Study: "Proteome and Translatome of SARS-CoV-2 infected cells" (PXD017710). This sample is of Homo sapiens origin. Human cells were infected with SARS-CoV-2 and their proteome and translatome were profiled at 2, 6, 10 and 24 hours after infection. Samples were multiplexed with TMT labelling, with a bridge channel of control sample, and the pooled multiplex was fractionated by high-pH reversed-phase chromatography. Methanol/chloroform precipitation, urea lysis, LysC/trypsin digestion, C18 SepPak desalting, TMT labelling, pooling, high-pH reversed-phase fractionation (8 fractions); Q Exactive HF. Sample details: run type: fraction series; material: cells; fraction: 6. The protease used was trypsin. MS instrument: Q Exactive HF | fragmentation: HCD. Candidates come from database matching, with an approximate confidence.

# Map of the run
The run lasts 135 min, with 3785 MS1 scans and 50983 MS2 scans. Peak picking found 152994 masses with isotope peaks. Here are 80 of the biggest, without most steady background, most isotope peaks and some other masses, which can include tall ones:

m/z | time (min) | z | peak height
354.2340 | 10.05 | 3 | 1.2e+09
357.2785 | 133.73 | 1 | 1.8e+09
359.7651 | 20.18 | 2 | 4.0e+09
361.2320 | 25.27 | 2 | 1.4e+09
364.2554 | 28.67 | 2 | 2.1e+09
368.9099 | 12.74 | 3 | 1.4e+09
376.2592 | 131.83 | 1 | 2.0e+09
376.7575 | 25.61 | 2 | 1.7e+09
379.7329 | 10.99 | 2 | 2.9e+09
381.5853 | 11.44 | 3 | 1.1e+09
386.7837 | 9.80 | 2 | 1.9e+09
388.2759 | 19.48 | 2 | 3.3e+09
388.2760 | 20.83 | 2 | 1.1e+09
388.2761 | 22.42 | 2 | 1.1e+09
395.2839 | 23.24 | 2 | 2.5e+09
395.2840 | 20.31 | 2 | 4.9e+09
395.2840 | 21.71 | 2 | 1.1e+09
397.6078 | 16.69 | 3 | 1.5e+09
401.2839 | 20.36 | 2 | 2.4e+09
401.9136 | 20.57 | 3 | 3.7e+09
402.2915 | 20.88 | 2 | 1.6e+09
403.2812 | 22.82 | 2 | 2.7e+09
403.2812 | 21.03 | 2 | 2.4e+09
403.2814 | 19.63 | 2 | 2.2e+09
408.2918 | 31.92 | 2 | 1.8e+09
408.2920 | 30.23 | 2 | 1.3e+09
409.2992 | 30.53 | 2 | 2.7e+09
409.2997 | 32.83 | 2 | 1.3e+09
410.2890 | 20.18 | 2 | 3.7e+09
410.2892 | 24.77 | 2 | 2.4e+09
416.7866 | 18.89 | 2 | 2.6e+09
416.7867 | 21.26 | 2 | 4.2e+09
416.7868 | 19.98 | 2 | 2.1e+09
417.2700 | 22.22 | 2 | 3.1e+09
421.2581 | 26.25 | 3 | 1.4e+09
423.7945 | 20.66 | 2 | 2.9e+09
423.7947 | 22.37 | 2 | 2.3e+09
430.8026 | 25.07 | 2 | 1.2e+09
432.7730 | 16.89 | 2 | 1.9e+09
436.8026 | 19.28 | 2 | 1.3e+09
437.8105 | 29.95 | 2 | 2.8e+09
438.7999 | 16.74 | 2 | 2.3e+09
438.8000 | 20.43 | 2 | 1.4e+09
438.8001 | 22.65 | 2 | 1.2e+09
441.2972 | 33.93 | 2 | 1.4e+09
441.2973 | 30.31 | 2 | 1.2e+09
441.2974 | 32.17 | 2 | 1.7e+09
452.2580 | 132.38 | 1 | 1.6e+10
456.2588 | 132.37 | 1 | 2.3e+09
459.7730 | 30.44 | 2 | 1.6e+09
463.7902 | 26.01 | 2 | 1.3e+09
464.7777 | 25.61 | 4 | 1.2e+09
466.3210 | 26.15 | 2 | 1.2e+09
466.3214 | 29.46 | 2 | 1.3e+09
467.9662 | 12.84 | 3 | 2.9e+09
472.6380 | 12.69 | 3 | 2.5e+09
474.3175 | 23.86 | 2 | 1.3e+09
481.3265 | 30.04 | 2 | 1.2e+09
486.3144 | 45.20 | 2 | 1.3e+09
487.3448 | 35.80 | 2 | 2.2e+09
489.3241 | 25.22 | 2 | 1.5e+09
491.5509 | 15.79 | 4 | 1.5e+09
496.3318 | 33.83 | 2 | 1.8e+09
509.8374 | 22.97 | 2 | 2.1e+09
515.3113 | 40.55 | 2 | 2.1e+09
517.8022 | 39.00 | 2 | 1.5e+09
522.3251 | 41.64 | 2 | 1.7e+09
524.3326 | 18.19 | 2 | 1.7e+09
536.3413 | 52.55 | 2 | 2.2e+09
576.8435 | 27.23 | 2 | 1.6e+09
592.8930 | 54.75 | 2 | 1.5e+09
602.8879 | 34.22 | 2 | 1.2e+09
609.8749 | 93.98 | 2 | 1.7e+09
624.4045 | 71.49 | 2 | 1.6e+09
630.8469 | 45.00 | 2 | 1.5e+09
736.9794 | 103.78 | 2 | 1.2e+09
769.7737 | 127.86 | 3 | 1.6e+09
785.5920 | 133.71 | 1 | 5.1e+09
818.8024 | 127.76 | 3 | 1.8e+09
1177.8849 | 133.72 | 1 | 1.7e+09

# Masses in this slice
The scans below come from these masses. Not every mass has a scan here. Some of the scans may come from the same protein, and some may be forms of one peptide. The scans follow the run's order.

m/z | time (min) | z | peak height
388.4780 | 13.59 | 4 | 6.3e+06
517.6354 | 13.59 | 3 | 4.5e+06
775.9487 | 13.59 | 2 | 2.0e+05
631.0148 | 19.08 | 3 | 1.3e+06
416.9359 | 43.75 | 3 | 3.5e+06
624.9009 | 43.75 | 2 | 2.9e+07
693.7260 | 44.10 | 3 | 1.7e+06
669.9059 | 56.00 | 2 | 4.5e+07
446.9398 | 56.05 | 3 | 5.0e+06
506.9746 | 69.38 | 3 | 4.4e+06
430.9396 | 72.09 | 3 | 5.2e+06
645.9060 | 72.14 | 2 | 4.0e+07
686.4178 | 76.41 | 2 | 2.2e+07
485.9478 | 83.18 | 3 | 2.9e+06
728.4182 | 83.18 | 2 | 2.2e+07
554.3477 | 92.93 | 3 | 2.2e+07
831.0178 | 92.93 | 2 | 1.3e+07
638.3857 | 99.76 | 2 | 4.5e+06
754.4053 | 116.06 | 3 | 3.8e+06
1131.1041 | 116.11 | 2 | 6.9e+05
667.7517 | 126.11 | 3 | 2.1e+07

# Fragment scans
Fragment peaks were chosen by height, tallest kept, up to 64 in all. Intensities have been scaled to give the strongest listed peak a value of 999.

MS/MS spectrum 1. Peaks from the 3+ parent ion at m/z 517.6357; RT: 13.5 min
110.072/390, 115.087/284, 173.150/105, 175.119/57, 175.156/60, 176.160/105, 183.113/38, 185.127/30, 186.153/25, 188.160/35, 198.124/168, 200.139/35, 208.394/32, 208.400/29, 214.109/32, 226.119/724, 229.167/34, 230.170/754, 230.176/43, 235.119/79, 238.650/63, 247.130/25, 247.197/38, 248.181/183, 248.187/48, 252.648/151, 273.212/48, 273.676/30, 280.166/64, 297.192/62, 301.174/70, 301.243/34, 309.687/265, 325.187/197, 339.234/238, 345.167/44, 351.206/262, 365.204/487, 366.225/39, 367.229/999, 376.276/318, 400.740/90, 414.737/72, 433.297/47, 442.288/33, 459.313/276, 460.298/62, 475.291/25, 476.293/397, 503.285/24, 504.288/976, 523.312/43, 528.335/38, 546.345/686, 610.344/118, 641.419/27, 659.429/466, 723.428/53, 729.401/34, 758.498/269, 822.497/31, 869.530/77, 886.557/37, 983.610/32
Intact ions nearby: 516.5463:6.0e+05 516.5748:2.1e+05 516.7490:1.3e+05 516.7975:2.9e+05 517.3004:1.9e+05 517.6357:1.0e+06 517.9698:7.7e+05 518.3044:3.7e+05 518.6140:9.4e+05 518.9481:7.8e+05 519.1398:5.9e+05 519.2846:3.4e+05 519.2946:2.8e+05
Putative IDs: {"[TMT6plex]-HHPQVLSM[Oxidation]K[TMT6plex]": "99%"}
Explained peaks:
mz,ion
110.072,imm. H
198.124,int PQ-CO
226.119,int PQ
230.170,cleaved tag
235.119,int HP
252.648,b2++
301.174,b3++
325.187,int PQV
339.234,a1
365.204,b4++
367.229,b1
376.276,y1
414.737,b5++
459.313,y2-CH4SO
476.293,a2
504.288,b2
523.312,y2
546.345,y3-CH4SO
610.344,y3
659.429,y4-CH4SO
723.428,y4
729.401,b4
758.498,y5-CH4SO
822.497,y5
886.557,y6-CH4SO
983.610,y7-CH4SO

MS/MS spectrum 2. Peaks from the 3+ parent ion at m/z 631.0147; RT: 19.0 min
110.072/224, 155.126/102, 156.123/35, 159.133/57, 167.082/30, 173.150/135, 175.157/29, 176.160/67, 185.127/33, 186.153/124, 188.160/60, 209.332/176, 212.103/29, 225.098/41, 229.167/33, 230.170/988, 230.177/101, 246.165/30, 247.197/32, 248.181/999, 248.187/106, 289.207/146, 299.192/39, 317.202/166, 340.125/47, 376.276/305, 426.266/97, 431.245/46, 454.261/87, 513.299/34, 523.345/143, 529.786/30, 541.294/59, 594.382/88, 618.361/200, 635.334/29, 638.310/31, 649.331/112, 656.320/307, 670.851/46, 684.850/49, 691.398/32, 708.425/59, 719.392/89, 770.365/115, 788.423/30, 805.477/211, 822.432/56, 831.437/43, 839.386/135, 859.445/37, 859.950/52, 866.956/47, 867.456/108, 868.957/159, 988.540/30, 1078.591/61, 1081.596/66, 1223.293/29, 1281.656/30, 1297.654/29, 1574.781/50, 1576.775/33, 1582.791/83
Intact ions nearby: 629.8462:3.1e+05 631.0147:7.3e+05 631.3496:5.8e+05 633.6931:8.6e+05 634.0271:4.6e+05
Putative IDs: not identified

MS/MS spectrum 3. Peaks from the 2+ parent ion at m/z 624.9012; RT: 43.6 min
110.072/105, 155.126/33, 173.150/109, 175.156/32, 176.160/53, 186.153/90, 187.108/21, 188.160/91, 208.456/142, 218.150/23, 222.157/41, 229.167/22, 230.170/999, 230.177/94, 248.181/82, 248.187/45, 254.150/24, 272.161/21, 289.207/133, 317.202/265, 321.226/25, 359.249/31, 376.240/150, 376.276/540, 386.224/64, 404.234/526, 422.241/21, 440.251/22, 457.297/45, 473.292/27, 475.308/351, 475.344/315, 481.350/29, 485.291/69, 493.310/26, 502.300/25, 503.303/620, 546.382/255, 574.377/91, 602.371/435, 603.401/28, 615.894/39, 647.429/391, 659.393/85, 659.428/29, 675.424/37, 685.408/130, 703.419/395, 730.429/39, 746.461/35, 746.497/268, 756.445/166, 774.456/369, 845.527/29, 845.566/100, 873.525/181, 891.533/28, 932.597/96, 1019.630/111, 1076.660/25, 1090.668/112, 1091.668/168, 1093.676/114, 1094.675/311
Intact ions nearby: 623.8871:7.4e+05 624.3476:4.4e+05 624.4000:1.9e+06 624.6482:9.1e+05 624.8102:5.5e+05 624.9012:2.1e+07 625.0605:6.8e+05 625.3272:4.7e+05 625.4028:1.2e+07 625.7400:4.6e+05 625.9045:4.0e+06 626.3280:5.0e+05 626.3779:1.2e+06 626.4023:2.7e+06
Putative IDs: {"[TMT6plex]-SSVVTAVK[TMT6plex]": "99%"}
Explained peaks:
mz,ion
187.108,int SV
230.170,cleaved tag
254.150,int VTA-H2O
272.161,int VTA
289.207,a1
317.202,b1
359.249,y1-NH3
376.240,a2
376.276,y1
386.224,b2-H2O
404.234,b2
475.308,a3
475.344,y2
485.291,b3-H2O
503.303,b3
546.382,y3
574.377,a4
602.371,b4
615.894,p-H2O++
647.429,y4
675.424,a5
685.408,b5-H2O
703.419,b5
746.461,a6
746.497,y5
756.445,b6-H2O
774.456,b6
845.527,a7
845.566,y6
873.525,b7
932.597,y7

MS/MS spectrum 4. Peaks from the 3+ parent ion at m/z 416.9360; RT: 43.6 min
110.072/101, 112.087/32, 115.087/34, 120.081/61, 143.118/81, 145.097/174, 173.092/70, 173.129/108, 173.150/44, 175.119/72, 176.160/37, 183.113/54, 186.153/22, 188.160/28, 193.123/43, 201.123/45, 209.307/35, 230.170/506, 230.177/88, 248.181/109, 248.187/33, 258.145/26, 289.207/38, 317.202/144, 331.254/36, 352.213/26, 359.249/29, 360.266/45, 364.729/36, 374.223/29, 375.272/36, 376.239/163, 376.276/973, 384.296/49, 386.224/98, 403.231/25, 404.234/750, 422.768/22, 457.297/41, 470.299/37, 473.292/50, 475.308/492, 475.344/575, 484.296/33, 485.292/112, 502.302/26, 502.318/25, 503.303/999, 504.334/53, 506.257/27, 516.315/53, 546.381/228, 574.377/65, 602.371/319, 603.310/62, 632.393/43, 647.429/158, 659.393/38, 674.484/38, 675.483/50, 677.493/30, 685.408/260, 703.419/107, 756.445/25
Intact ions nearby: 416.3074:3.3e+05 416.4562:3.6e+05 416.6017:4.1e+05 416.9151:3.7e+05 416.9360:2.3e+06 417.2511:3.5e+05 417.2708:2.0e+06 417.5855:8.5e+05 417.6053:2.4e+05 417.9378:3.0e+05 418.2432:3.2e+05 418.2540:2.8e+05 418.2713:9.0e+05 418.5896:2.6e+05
Same neutral mass as scan 3, in a different charge state and at about the same time. Recurring here: scan 3's b2, b3, b4, b5, y1, y2, y3 and y4.
Putative IDs: {"[TMT6plex]-SSVVTAVK[TMT6plex]": "99%"}
Explained peaks:
mz,ion
145.097,int TA-CO
173.092,int TA
173.129,int VT-CO
183.113,int VT-H2O
201.123,int VT
230.170,cleaved tag
289.207,a1
317.202,b1
359.249,y1-NH3
376.239,a2
376.276,y1
386.224,b2-H2O
404.234,b2
475.308,a3
475.344,y2
485.292,b3-H2O
503.303,b3
546.381,y3
574.377,a4
602.371,b4
647.429,y4
685.408,b5-H2O
703.419,b5
756.445,b6-H2O

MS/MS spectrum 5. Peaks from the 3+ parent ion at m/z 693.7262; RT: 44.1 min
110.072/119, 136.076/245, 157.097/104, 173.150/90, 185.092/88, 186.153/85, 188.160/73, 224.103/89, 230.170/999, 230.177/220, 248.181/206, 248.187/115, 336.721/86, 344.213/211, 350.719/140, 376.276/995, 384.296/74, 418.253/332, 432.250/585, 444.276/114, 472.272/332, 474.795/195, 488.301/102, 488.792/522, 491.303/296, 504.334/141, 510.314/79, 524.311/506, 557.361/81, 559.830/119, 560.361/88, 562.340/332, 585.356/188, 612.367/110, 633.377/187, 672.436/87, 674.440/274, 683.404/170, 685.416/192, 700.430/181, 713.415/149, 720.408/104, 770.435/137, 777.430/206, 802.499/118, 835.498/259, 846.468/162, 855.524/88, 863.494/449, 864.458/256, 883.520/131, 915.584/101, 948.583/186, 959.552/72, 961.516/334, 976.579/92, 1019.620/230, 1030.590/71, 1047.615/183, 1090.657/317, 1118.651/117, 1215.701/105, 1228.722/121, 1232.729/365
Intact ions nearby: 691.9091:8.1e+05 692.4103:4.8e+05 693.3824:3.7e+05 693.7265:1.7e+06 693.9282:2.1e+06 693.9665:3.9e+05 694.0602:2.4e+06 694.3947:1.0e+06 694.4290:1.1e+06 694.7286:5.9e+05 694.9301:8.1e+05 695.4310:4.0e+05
Putative IDs: {"[TMT6plex]-RSGVAYIAAPSGSAADK[TMT6plex]": "99%"}
Explained peaks:
mz,ion
136.076,imm. Y
157.097,int GV
185.092,int PS
230.170,cleaved tag
350.719,b5++
376.276,y1
432.250,b6++
488.792,b7++
491.303,y2
524.311,b8++
559.830,b9++
562.340,y3
612.367,b4-NH3
633.377,y4
672.436,a5
683.404,b5-NH3
700.430,b5
720.408,y5
777.430,y6
835.498,a6
846.468,b6-NH3
863.494,b6
864.458,y7
948.583,a7
959.552,b7-NH3
961.516,y8
976.579,b7
1019.620,a8
1030.590,b8-NH3
1047.615,b8
1090.657,a9
1118.651,b9
1215.701,b10
Likely interfering peptide: [TMT6plex]-NQLQGLQK[TMT6plex] [z=2] - b2 472.272, y2 504.334, b3 585.356, y4 674.440, b4 713.415, b5 770.435, y5 802.499, b6 883.520, y6 915.584

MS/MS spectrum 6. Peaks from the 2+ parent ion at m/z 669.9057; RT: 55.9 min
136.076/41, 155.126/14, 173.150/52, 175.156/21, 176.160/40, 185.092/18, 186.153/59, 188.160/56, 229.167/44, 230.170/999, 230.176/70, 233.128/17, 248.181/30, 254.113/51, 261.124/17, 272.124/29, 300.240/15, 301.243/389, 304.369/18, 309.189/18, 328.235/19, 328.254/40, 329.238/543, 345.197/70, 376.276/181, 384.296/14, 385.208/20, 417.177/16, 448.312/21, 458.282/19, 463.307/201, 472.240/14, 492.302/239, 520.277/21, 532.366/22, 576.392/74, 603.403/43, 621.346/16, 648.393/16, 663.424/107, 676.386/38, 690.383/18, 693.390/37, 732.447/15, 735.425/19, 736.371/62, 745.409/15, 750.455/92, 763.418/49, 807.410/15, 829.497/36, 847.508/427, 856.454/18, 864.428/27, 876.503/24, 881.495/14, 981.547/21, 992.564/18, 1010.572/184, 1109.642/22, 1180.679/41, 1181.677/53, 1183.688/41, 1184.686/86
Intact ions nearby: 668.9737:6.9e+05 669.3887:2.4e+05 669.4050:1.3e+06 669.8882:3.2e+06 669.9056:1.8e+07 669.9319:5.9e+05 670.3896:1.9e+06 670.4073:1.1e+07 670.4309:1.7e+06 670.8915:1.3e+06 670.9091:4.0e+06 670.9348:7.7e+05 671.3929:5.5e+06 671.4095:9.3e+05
Putative IDs: {"[TMT6plex]-VYPSSLSK[TMT6plex]": "99%"}
Explained peaks:
mz,ion
136.076,imm. Y
185.092,int PS
230.170,cleaved tag
233.128,int YP-CO
254.113,int PSS-H2O
261.124,int YP
272.124,int PSS
301.243,a1
329.238,b1
376.276,y1
385.208,int PSSL
463.307,y2
472.240,int PSSLS
492.302,b2
576.392,y3
648.393,a4
663.424,y4
676.386,b4
732.447,y5-H2O
735.425,a5
745.409,b5-H2O
750.455,y5
763.418,b5
829.497,y6-H2O
847.508,y6
876.503,b6
992.564,y7-H2O
1010.572,y7

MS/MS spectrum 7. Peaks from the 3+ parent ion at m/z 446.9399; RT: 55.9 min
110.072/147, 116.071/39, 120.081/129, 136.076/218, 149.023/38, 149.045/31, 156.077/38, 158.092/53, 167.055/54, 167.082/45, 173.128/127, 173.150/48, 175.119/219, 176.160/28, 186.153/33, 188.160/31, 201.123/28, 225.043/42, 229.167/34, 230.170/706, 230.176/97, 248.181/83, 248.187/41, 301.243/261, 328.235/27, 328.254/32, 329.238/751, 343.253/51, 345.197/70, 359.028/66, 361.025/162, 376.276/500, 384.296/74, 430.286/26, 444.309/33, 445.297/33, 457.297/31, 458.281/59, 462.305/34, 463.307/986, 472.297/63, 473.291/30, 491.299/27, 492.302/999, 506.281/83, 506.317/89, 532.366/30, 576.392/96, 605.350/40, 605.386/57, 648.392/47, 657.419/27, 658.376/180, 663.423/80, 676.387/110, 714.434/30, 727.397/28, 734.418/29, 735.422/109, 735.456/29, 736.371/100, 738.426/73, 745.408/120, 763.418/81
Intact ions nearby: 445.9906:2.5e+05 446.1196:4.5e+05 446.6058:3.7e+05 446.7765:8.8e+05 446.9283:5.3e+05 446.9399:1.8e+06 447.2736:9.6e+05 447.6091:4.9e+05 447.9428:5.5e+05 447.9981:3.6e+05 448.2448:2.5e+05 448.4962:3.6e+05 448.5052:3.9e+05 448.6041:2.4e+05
The same neutral mass as scan 6, in a different charge state and at about the same time. Recurring here: that scan's b1, b2, b4, b5, y1, y2, y3 and y4.
Putative IDs: {"[TMT6plex]-VYPSSLSK[TMT6plex]": "99%"}
Explained peaks:
mz,ion
136.076,imm. Y
173.128,int SL-CO
201.123,int SL
230.170,cleaved tag
301.243,a1
329.238,b1
376.276,y1
445.297,y2-H2O
463.307,y2
492.302,b2
576.392,y3
648.392,a4
658.376,b4-H2O
663.423,y4
676.387,b4
735.422,a5
745.408,b5-H2O
763.418,b5

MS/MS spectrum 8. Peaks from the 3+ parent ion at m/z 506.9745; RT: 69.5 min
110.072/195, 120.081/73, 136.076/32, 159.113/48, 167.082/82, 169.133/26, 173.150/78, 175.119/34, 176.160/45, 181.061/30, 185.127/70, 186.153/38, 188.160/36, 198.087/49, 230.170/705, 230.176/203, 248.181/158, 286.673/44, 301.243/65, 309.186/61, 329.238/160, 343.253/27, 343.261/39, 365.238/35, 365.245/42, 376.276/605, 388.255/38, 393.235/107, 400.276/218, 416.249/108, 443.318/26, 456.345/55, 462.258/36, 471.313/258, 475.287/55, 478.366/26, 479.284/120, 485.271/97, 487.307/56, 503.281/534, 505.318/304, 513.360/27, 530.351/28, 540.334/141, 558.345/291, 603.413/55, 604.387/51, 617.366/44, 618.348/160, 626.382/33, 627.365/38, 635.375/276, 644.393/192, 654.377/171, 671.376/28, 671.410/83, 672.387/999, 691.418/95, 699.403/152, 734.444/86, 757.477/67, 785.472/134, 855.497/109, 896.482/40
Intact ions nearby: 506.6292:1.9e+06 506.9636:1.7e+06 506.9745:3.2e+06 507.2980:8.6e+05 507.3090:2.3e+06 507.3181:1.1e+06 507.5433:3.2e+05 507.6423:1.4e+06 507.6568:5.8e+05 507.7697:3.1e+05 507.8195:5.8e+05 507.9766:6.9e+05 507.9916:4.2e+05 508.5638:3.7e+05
Putative IDs: {"[TMT6plex]-VAASNIVQMK[TMT6plex]": "99%"}
Explained peaks:
mz,ion
230.170,cleaved tag
301.243,a1
329.238,b1
376.276,y1
400.276,b2
443.318,a3
471.313,b3
530.351,a4
540.334,b4-H2O
558.345,b4
617.366,y3-H2O
618.348,y3-NH3
635.375,y3
644.393,a5
654.377,b5-H2O
672.387,b5
734.444,y4
757.477,a6
785.472,b6

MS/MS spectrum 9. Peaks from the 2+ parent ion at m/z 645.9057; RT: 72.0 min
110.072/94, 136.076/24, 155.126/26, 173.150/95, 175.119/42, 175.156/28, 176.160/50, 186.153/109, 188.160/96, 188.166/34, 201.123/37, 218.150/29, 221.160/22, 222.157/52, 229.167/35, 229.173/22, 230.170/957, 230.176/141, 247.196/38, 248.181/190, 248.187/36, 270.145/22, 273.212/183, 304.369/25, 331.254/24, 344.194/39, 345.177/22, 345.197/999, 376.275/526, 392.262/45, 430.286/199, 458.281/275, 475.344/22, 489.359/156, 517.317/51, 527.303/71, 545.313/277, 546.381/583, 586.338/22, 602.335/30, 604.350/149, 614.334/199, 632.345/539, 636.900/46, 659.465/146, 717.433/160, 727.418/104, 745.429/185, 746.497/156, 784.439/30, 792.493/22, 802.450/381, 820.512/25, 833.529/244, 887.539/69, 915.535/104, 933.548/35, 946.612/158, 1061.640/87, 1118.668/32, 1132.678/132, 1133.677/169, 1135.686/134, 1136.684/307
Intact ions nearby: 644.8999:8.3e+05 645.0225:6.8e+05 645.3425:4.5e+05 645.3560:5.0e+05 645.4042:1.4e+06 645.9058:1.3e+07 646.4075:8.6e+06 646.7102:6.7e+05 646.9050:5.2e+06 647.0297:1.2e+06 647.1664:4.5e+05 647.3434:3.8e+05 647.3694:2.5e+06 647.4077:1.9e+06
Putative IDs: {"[TMT6plex]-DISSIGLK[TMT6plex]": "99%"}
Explained peaks:
mz,ion
201.123,int IS
230.170,cleaved tag
345.177,int SSIG
345.197,b1
376.275,y1
430.286,a2
458.281,b2
489.359,y2
517.317,a3
527.303,b3-H2O
545.313,b3
546.381,y3
604.350,a4
614.334,b4-H2O
632.345,b4
636.900,p-H2O++
659.465,y4
717.433,a5
727.418,b5-H2O
745.429,b5
746.497,y5
784.439,b6-H2O
802.450,b6
833.529,y6
887.539,a7
915.535,b7
946.612,y7

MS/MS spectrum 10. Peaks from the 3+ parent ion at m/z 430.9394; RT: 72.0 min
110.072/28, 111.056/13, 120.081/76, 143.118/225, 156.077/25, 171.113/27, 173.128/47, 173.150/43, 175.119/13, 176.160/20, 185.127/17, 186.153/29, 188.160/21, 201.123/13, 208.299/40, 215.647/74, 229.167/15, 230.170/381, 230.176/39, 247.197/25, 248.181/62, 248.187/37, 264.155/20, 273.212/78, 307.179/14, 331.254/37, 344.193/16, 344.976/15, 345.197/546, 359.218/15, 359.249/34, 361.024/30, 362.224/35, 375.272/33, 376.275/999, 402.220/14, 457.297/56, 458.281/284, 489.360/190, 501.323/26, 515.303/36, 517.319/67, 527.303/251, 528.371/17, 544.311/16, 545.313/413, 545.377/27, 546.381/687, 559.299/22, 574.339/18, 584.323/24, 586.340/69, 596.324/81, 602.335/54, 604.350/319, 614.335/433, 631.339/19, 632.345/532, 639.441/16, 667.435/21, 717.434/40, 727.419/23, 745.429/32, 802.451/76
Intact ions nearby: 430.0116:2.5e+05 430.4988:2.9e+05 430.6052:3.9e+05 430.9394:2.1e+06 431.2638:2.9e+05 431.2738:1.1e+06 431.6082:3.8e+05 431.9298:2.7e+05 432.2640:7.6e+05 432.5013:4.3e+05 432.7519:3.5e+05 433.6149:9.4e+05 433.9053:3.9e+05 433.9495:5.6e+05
Same neutral mass as scan 9, in a different charge state and at about the same time. The peaks in common include scan 9's b2, b3, b4, b5, b6, y1, y2 and y3.
Putative IDs: {"[TMT6plex]-DISSIGLK[TMT6plex]": "99%"}
Explained peaks:
mz,ion
143.118,int IG-CO
171.113,int IG
173.128,int IS-CO
201.123,int IS
230.170,cleaved tag
345.197,b1
359.249,y1-NH3
376.275,y1
458.281,b2
489.360,y2
517.319,a3
527.303,b3-H2O
528.371,y3-H2O
545.313,b3
546.381,y3
604.350,a4
614.335,b4-H2O
632.345,b4
717.434,a5
727.419,b5-H2O
745.429,b5
802.451,b6

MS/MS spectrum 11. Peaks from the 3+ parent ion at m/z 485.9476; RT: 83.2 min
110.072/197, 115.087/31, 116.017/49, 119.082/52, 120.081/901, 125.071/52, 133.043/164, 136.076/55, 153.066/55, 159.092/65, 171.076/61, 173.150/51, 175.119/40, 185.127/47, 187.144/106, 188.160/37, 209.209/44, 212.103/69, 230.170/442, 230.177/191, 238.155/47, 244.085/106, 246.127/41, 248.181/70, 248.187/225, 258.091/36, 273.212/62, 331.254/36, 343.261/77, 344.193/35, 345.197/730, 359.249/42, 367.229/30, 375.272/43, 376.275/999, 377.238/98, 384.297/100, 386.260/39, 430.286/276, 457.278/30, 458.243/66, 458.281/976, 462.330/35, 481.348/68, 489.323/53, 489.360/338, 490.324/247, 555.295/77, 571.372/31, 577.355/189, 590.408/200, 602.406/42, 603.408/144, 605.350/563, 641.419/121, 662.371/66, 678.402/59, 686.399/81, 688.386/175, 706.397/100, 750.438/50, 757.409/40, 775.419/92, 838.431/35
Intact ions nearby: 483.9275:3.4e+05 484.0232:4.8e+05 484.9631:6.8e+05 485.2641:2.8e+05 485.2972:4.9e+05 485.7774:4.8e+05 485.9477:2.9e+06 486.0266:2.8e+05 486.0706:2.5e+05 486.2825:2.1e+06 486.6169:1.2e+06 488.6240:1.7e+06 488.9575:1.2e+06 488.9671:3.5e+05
Putative IDs: {"[TMT6plex]-DLFTC[Carbamidomethyl]TIK[TMT6plex]": "99%"}
Explained peaks:
mz,ion
120.081,imm. F
133.043,imm. C(cam)
230.170,cleaved tag
345.197,b1
359.249,y1-NH3
376.275,y1
430.286,a2
458.281,b2
489.360,y2
577.355,a3
590.408,y3
605.350,b3
678.402,a4
688.386,b4-H2O
706.397,b4
750.438,y4

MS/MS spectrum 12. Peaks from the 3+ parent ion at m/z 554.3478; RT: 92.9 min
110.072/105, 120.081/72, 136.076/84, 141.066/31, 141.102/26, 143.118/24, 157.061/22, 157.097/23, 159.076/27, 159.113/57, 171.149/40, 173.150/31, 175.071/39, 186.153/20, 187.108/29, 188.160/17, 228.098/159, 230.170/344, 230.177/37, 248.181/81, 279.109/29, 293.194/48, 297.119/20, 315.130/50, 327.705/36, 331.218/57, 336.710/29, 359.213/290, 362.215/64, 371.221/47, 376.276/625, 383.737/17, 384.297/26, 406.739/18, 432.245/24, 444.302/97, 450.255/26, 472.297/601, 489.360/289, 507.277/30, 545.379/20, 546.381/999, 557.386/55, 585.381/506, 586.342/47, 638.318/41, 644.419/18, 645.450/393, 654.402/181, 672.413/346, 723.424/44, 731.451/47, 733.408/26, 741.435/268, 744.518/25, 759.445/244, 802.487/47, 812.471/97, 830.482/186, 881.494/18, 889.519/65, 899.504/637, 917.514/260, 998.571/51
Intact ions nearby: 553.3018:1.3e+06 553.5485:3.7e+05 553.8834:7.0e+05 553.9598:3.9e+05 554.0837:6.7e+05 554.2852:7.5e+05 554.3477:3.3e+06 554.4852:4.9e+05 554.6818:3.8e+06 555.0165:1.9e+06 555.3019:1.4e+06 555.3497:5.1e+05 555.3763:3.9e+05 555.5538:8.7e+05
Putative IDs: {"[TMT6plex]-EIISSASVVGLK[TMT6plex]": "99%"}
Explained peaks:
mz,ion
141.066,int SA-H2O
157.061,int SS-H2O
157.097,int VG
159.076,int SA
159.113,int SV-CO
175.071,int SS
187.108,int SV
230.170,cleaved tag
331.218,a1
359.213,b1
376.276,y1
444.302,a2
472.297,b2
489.360,y2
546.381,y3
557.386,a3
585.381,b3
644.419,a4
645.450,y4
654.402,b4-H2O
672.413,b4
731.451,a5
741.435,b5-H2O
744.518,y5
759.445,b5
802.487,a6
812.471,b6-H2O
830.482,b6
889.519,a7
899.504,b7-H2O
917.514,b7
998.571,b8-H2O

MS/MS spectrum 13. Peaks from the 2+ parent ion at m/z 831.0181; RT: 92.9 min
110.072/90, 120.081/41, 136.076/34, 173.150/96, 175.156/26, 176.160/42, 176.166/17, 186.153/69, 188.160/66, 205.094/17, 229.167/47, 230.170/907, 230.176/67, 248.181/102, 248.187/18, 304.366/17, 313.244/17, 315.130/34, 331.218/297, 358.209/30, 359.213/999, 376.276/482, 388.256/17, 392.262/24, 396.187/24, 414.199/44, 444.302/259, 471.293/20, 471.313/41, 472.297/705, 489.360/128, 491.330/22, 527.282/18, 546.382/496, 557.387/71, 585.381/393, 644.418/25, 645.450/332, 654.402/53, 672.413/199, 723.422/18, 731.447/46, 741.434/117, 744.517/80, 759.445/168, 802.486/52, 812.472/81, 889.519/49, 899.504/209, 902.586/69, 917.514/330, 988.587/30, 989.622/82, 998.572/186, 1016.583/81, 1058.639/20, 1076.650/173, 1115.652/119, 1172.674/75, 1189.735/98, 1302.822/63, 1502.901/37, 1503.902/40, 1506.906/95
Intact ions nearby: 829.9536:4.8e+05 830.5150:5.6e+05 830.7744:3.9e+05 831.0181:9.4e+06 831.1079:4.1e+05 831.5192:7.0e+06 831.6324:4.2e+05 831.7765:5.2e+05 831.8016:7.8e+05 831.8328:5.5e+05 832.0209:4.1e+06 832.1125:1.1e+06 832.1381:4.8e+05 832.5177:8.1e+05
The same neutral mass as scan 12, in a different charge state and at about the same time. Shared peaks include scan 12's b4, b5, b7, y1, y2, y3, y4 and y5.
Putative IDs: {"[TMT6plex]-EIISSASVVGLK[TMT6plex]": "99%"}
Explained peaks:
mz,ion
230.170,cleaved tag
331.218,a1
359.213,b1
376.276,y1
444.302,a2
472.297,b2
489.360,y2
546.382,y3
557.387,a3
585.381,b3
644.418,a4
645.450,y4
654.402,b4-H2O
672.413,b4
731.447,a5
741.434,b5-H2O
744.517,y5
759.445,b5
812.472,b6-H2O
889.519,a7
899.504,b7-H2O
902.586,y7
917.514,b7
988.587,a8
989.622,y8
998.572,b8-H2O
1016.583,b8
1058.639,y9-H2O
1076.650,y9
1115.652,b9
1172.674,b10
1189.735,y10
1302.822,y11

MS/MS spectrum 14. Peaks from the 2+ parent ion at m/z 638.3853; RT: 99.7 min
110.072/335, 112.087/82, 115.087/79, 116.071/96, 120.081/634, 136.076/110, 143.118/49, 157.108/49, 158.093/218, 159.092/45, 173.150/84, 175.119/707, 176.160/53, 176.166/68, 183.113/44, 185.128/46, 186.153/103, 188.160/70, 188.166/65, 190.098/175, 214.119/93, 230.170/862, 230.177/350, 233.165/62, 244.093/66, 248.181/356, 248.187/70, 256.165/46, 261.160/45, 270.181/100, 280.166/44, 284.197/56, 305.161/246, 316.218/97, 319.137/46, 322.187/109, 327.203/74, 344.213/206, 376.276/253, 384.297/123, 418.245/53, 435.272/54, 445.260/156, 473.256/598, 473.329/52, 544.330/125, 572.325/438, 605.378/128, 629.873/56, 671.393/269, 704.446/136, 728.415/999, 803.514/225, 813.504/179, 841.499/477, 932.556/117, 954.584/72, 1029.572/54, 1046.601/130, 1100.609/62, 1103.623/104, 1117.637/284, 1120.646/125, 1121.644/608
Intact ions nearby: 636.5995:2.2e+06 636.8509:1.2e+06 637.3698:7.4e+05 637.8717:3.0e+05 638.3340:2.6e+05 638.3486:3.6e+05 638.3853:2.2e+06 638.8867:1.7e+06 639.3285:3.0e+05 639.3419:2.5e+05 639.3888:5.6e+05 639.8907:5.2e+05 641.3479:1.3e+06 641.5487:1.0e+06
Putative IDs: {"[TMT6plex]-NEVVGLIFR": "99%"}
Explained peaks:
mz,ion
112.087,imm. R-NH3
120.081,imm. F
157.108,y1-H2O
158.093,y1-NH3
175.119,y1
230.170,cleaved tag
233.165,int IF-CO
256.165,int VVG
261.160,int IF
270.181,int VGL
284.197,int GLI
305.161,y2-NH3
316.218,a1
322.187,y2
344.213,b1
418.245,y3-NH3
435.272,y3
445.260,a2
473.256,b2
544.330,a3
572.325,b3
605.378,y5
629.873,p-NH3++
671.393,b4
704.446,y6
728.415,b5
803.514,y7
813.504,a6
841.499,b6
932.556,y8
954.584,b7

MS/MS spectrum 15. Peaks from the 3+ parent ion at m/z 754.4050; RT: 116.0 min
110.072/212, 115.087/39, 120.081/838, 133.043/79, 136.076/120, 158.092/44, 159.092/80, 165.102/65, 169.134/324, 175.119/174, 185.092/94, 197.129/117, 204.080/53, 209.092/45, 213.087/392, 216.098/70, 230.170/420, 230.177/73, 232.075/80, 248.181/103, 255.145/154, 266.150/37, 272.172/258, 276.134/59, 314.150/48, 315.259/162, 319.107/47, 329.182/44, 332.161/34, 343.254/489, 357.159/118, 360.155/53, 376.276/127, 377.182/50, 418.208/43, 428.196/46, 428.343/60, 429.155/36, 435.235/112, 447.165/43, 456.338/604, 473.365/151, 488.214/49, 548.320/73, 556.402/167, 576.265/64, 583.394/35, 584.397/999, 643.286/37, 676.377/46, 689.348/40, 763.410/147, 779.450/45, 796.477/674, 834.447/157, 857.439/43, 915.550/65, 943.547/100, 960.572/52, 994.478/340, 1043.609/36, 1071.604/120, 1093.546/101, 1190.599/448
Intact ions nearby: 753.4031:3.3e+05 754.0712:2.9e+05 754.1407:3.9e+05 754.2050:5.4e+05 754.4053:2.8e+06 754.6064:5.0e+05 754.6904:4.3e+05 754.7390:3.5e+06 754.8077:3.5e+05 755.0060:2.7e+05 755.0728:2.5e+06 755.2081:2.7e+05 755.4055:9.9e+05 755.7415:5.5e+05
Putative IDs: {"[TMT6plex]-LLQPDFQPVC[Carbamidomethyl]ASQLYPR": "99%"}
Explained peaks:
mz,ion
120.081,imm. F
133.043,imm. C(cam)
136.076,imm. Y
158.092,y1-NH3
169.134,int PV-CO
175.119,y1
185.092,int PD-CO
197.129,int PV
204.080,int C[Carbamidomethyl]A-CO
213.087,int PD
216.098,int SQ
230.170,cleaved tag
232.075,int C[Carbamidomethyl]A
255.145,y2-NH3
266.150,y4-NH3++
272.172,y2
276.134,int FQ
315.259,a1
319.107,int C[Carbamidomethyl]AS
329.182,int SQL
343.254,b1
357.159,int PVC[Carbamidomethyl]
360.155,int PDF
418.208,y3-NH3
428.196,int PVC[Carbamidomethyl]A
428.343,a2
435.235,y3
447.165,int C[Carbamidomethyl]ASQ
456.338,b2
488.214,int QPDF
548.320,y4
556.402,a3
584.397,b3
643.286,int PVC[Carbamidomethyl]ASQ
676.377,y5
763.410,y6
779.450,b5-NH3
796.477,b5
834.447,y7
915.550,a6
943.547,b6
994.478,y8
1043.609,a7
1071.604,b7
1093.546,y9
1190.599,y10

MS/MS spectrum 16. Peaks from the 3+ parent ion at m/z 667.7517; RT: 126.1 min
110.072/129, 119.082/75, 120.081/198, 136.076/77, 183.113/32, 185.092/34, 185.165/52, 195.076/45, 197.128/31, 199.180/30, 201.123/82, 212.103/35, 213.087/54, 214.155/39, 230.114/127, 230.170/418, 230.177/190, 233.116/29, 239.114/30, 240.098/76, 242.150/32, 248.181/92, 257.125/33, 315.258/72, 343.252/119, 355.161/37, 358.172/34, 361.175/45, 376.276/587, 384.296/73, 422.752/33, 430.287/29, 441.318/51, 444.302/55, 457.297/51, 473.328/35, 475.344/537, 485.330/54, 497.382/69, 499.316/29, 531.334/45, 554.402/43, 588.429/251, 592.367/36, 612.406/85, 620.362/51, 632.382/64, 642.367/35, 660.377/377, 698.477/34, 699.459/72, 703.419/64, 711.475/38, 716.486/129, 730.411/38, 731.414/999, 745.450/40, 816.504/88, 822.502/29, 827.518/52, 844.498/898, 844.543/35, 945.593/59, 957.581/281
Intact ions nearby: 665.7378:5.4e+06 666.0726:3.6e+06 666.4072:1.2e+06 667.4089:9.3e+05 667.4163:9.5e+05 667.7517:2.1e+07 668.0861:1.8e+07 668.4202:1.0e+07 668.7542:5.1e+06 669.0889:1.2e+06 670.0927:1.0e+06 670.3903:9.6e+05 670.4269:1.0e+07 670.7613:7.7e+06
Putative IDs: {"[TMT6plex]-ITSEALLVTQQLVK[TMT6plex]": "99%"}
Explained peaks:
mz,ion
183.113,int VT-H2O
201.123,int VT
212.103,int TQ-H2O
214.155,int QL-CO
230.114,int TQ
230.170,cleaved tag
242.150,int QL
257.125,int QQ
315.258,a1
343.252,b1
358.172,int TQQ
376.276,y1
444.302,b2
475.344,y2
531.334,b3
588.429,y3
632.382,a4
642.367,b4-H2O
660.377,b4
698.477,y4-H2O
699.459,y4-NH3
703.419,a5
716.486,y4
731.414,b5
816.504,a6
827.518,y5-NH3
844.498,b6
844.543,y5
945.593,y6
957.581,b7

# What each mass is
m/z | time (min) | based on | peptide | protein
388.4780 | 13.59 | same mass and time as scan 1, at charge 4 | [TMT6plex]-HHPQVLSM[Oxidation]K[TMT6plex] | ATIC
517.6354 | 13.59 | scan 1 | [TMT6plex]-HHPQVLSM[Oxidation]K[TMT6plex] | ATIC
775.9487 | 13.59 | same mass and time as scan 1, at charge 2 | [TMT6plex]-HHPQVLSM[Oxidation]K[TMT6plex] | ATIC
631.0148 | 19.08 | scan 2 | no label | -
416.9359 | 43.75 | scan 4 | [TMT6plex]-SSVVTAVK[TMT6plex] | CAND1
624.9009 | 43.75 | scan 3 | [TMT6plex]-SSVVTAVK[TMT6plex] | CAND1
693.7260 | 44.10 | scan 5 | [TMT6plex]-RSGVAYIAAPSGSAADK[TMT6plex] | ATIC
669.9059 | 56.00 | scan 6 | [TMT6plex]-VYPSSLSK[TMT6plex] | CAND1
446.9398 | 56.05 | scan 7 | [TMT6plex]-VYPSSLSK[TMT6plex] | CAND1
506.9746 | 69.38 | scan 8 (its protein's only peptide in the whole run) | [TMT6plex]-VAASNIVQMK[TMT6plex] | PSMB2 (rests on one peptide)
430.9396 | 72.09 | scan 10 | [TMT6plex]-DISSIGLK[TMT6plex] | CAND1
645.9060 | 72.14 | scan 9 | [TMT6plex]-DISSIGLK[TMT6plex] | CAND1
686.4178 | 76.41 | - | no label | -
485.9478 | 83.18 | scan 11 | [TMT6plex]-DLFTC[Carbamidomethyl]TIK[TMT6plex] | CAND1
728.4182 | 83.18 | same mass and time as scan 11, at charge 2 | [TMT6plex]-DLFTC[Carbamidomethyl]TIK[TMT6plex] | CAND1
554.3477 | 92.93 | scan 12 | [TMT6plex]-EIISSASVVGLK[TMT6plex] | CAND1
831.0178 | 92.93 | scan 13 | [TMT6plex]-EIISSASVVGLK[TMT6plex] | CAND1
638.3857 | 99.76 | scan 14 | [TMT6plex]-NEVVGLIFR | ATAD1
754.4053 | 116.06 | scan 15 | [TMT6plex]-LLQPDFQPVC[Carbamidomethyl]ASQLYPR | DCTN4
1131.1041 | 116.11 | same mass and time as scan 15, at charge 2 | [TMT6plex]-LLQPDFQPVC[Carbamidomethyl]ASQLYPR | DCTN4
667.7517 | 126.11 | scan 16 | [TMT6plex]-ITSEALLVTQQLVK[TMT6plex] | CAND1

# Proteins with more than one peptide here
- Scans 1 and 5: 2 peptides of Bifunctional purine biosynthesis protein ATIC (ATIC, P31939). These scans cover residues 469-477 and 553-569 of its 592 residues.
- Scans 3, 4, 6, 7, 9, 10, 11, 12, 13 and 16: 6 peptides of Cullin-associated NEDD8-dissociated protein 1 (CAND1, Q86VP6). These scans cover residues 104-111, 535-548, 567-574, 722-729, 915-926 and 983-990 of its 1230 residues.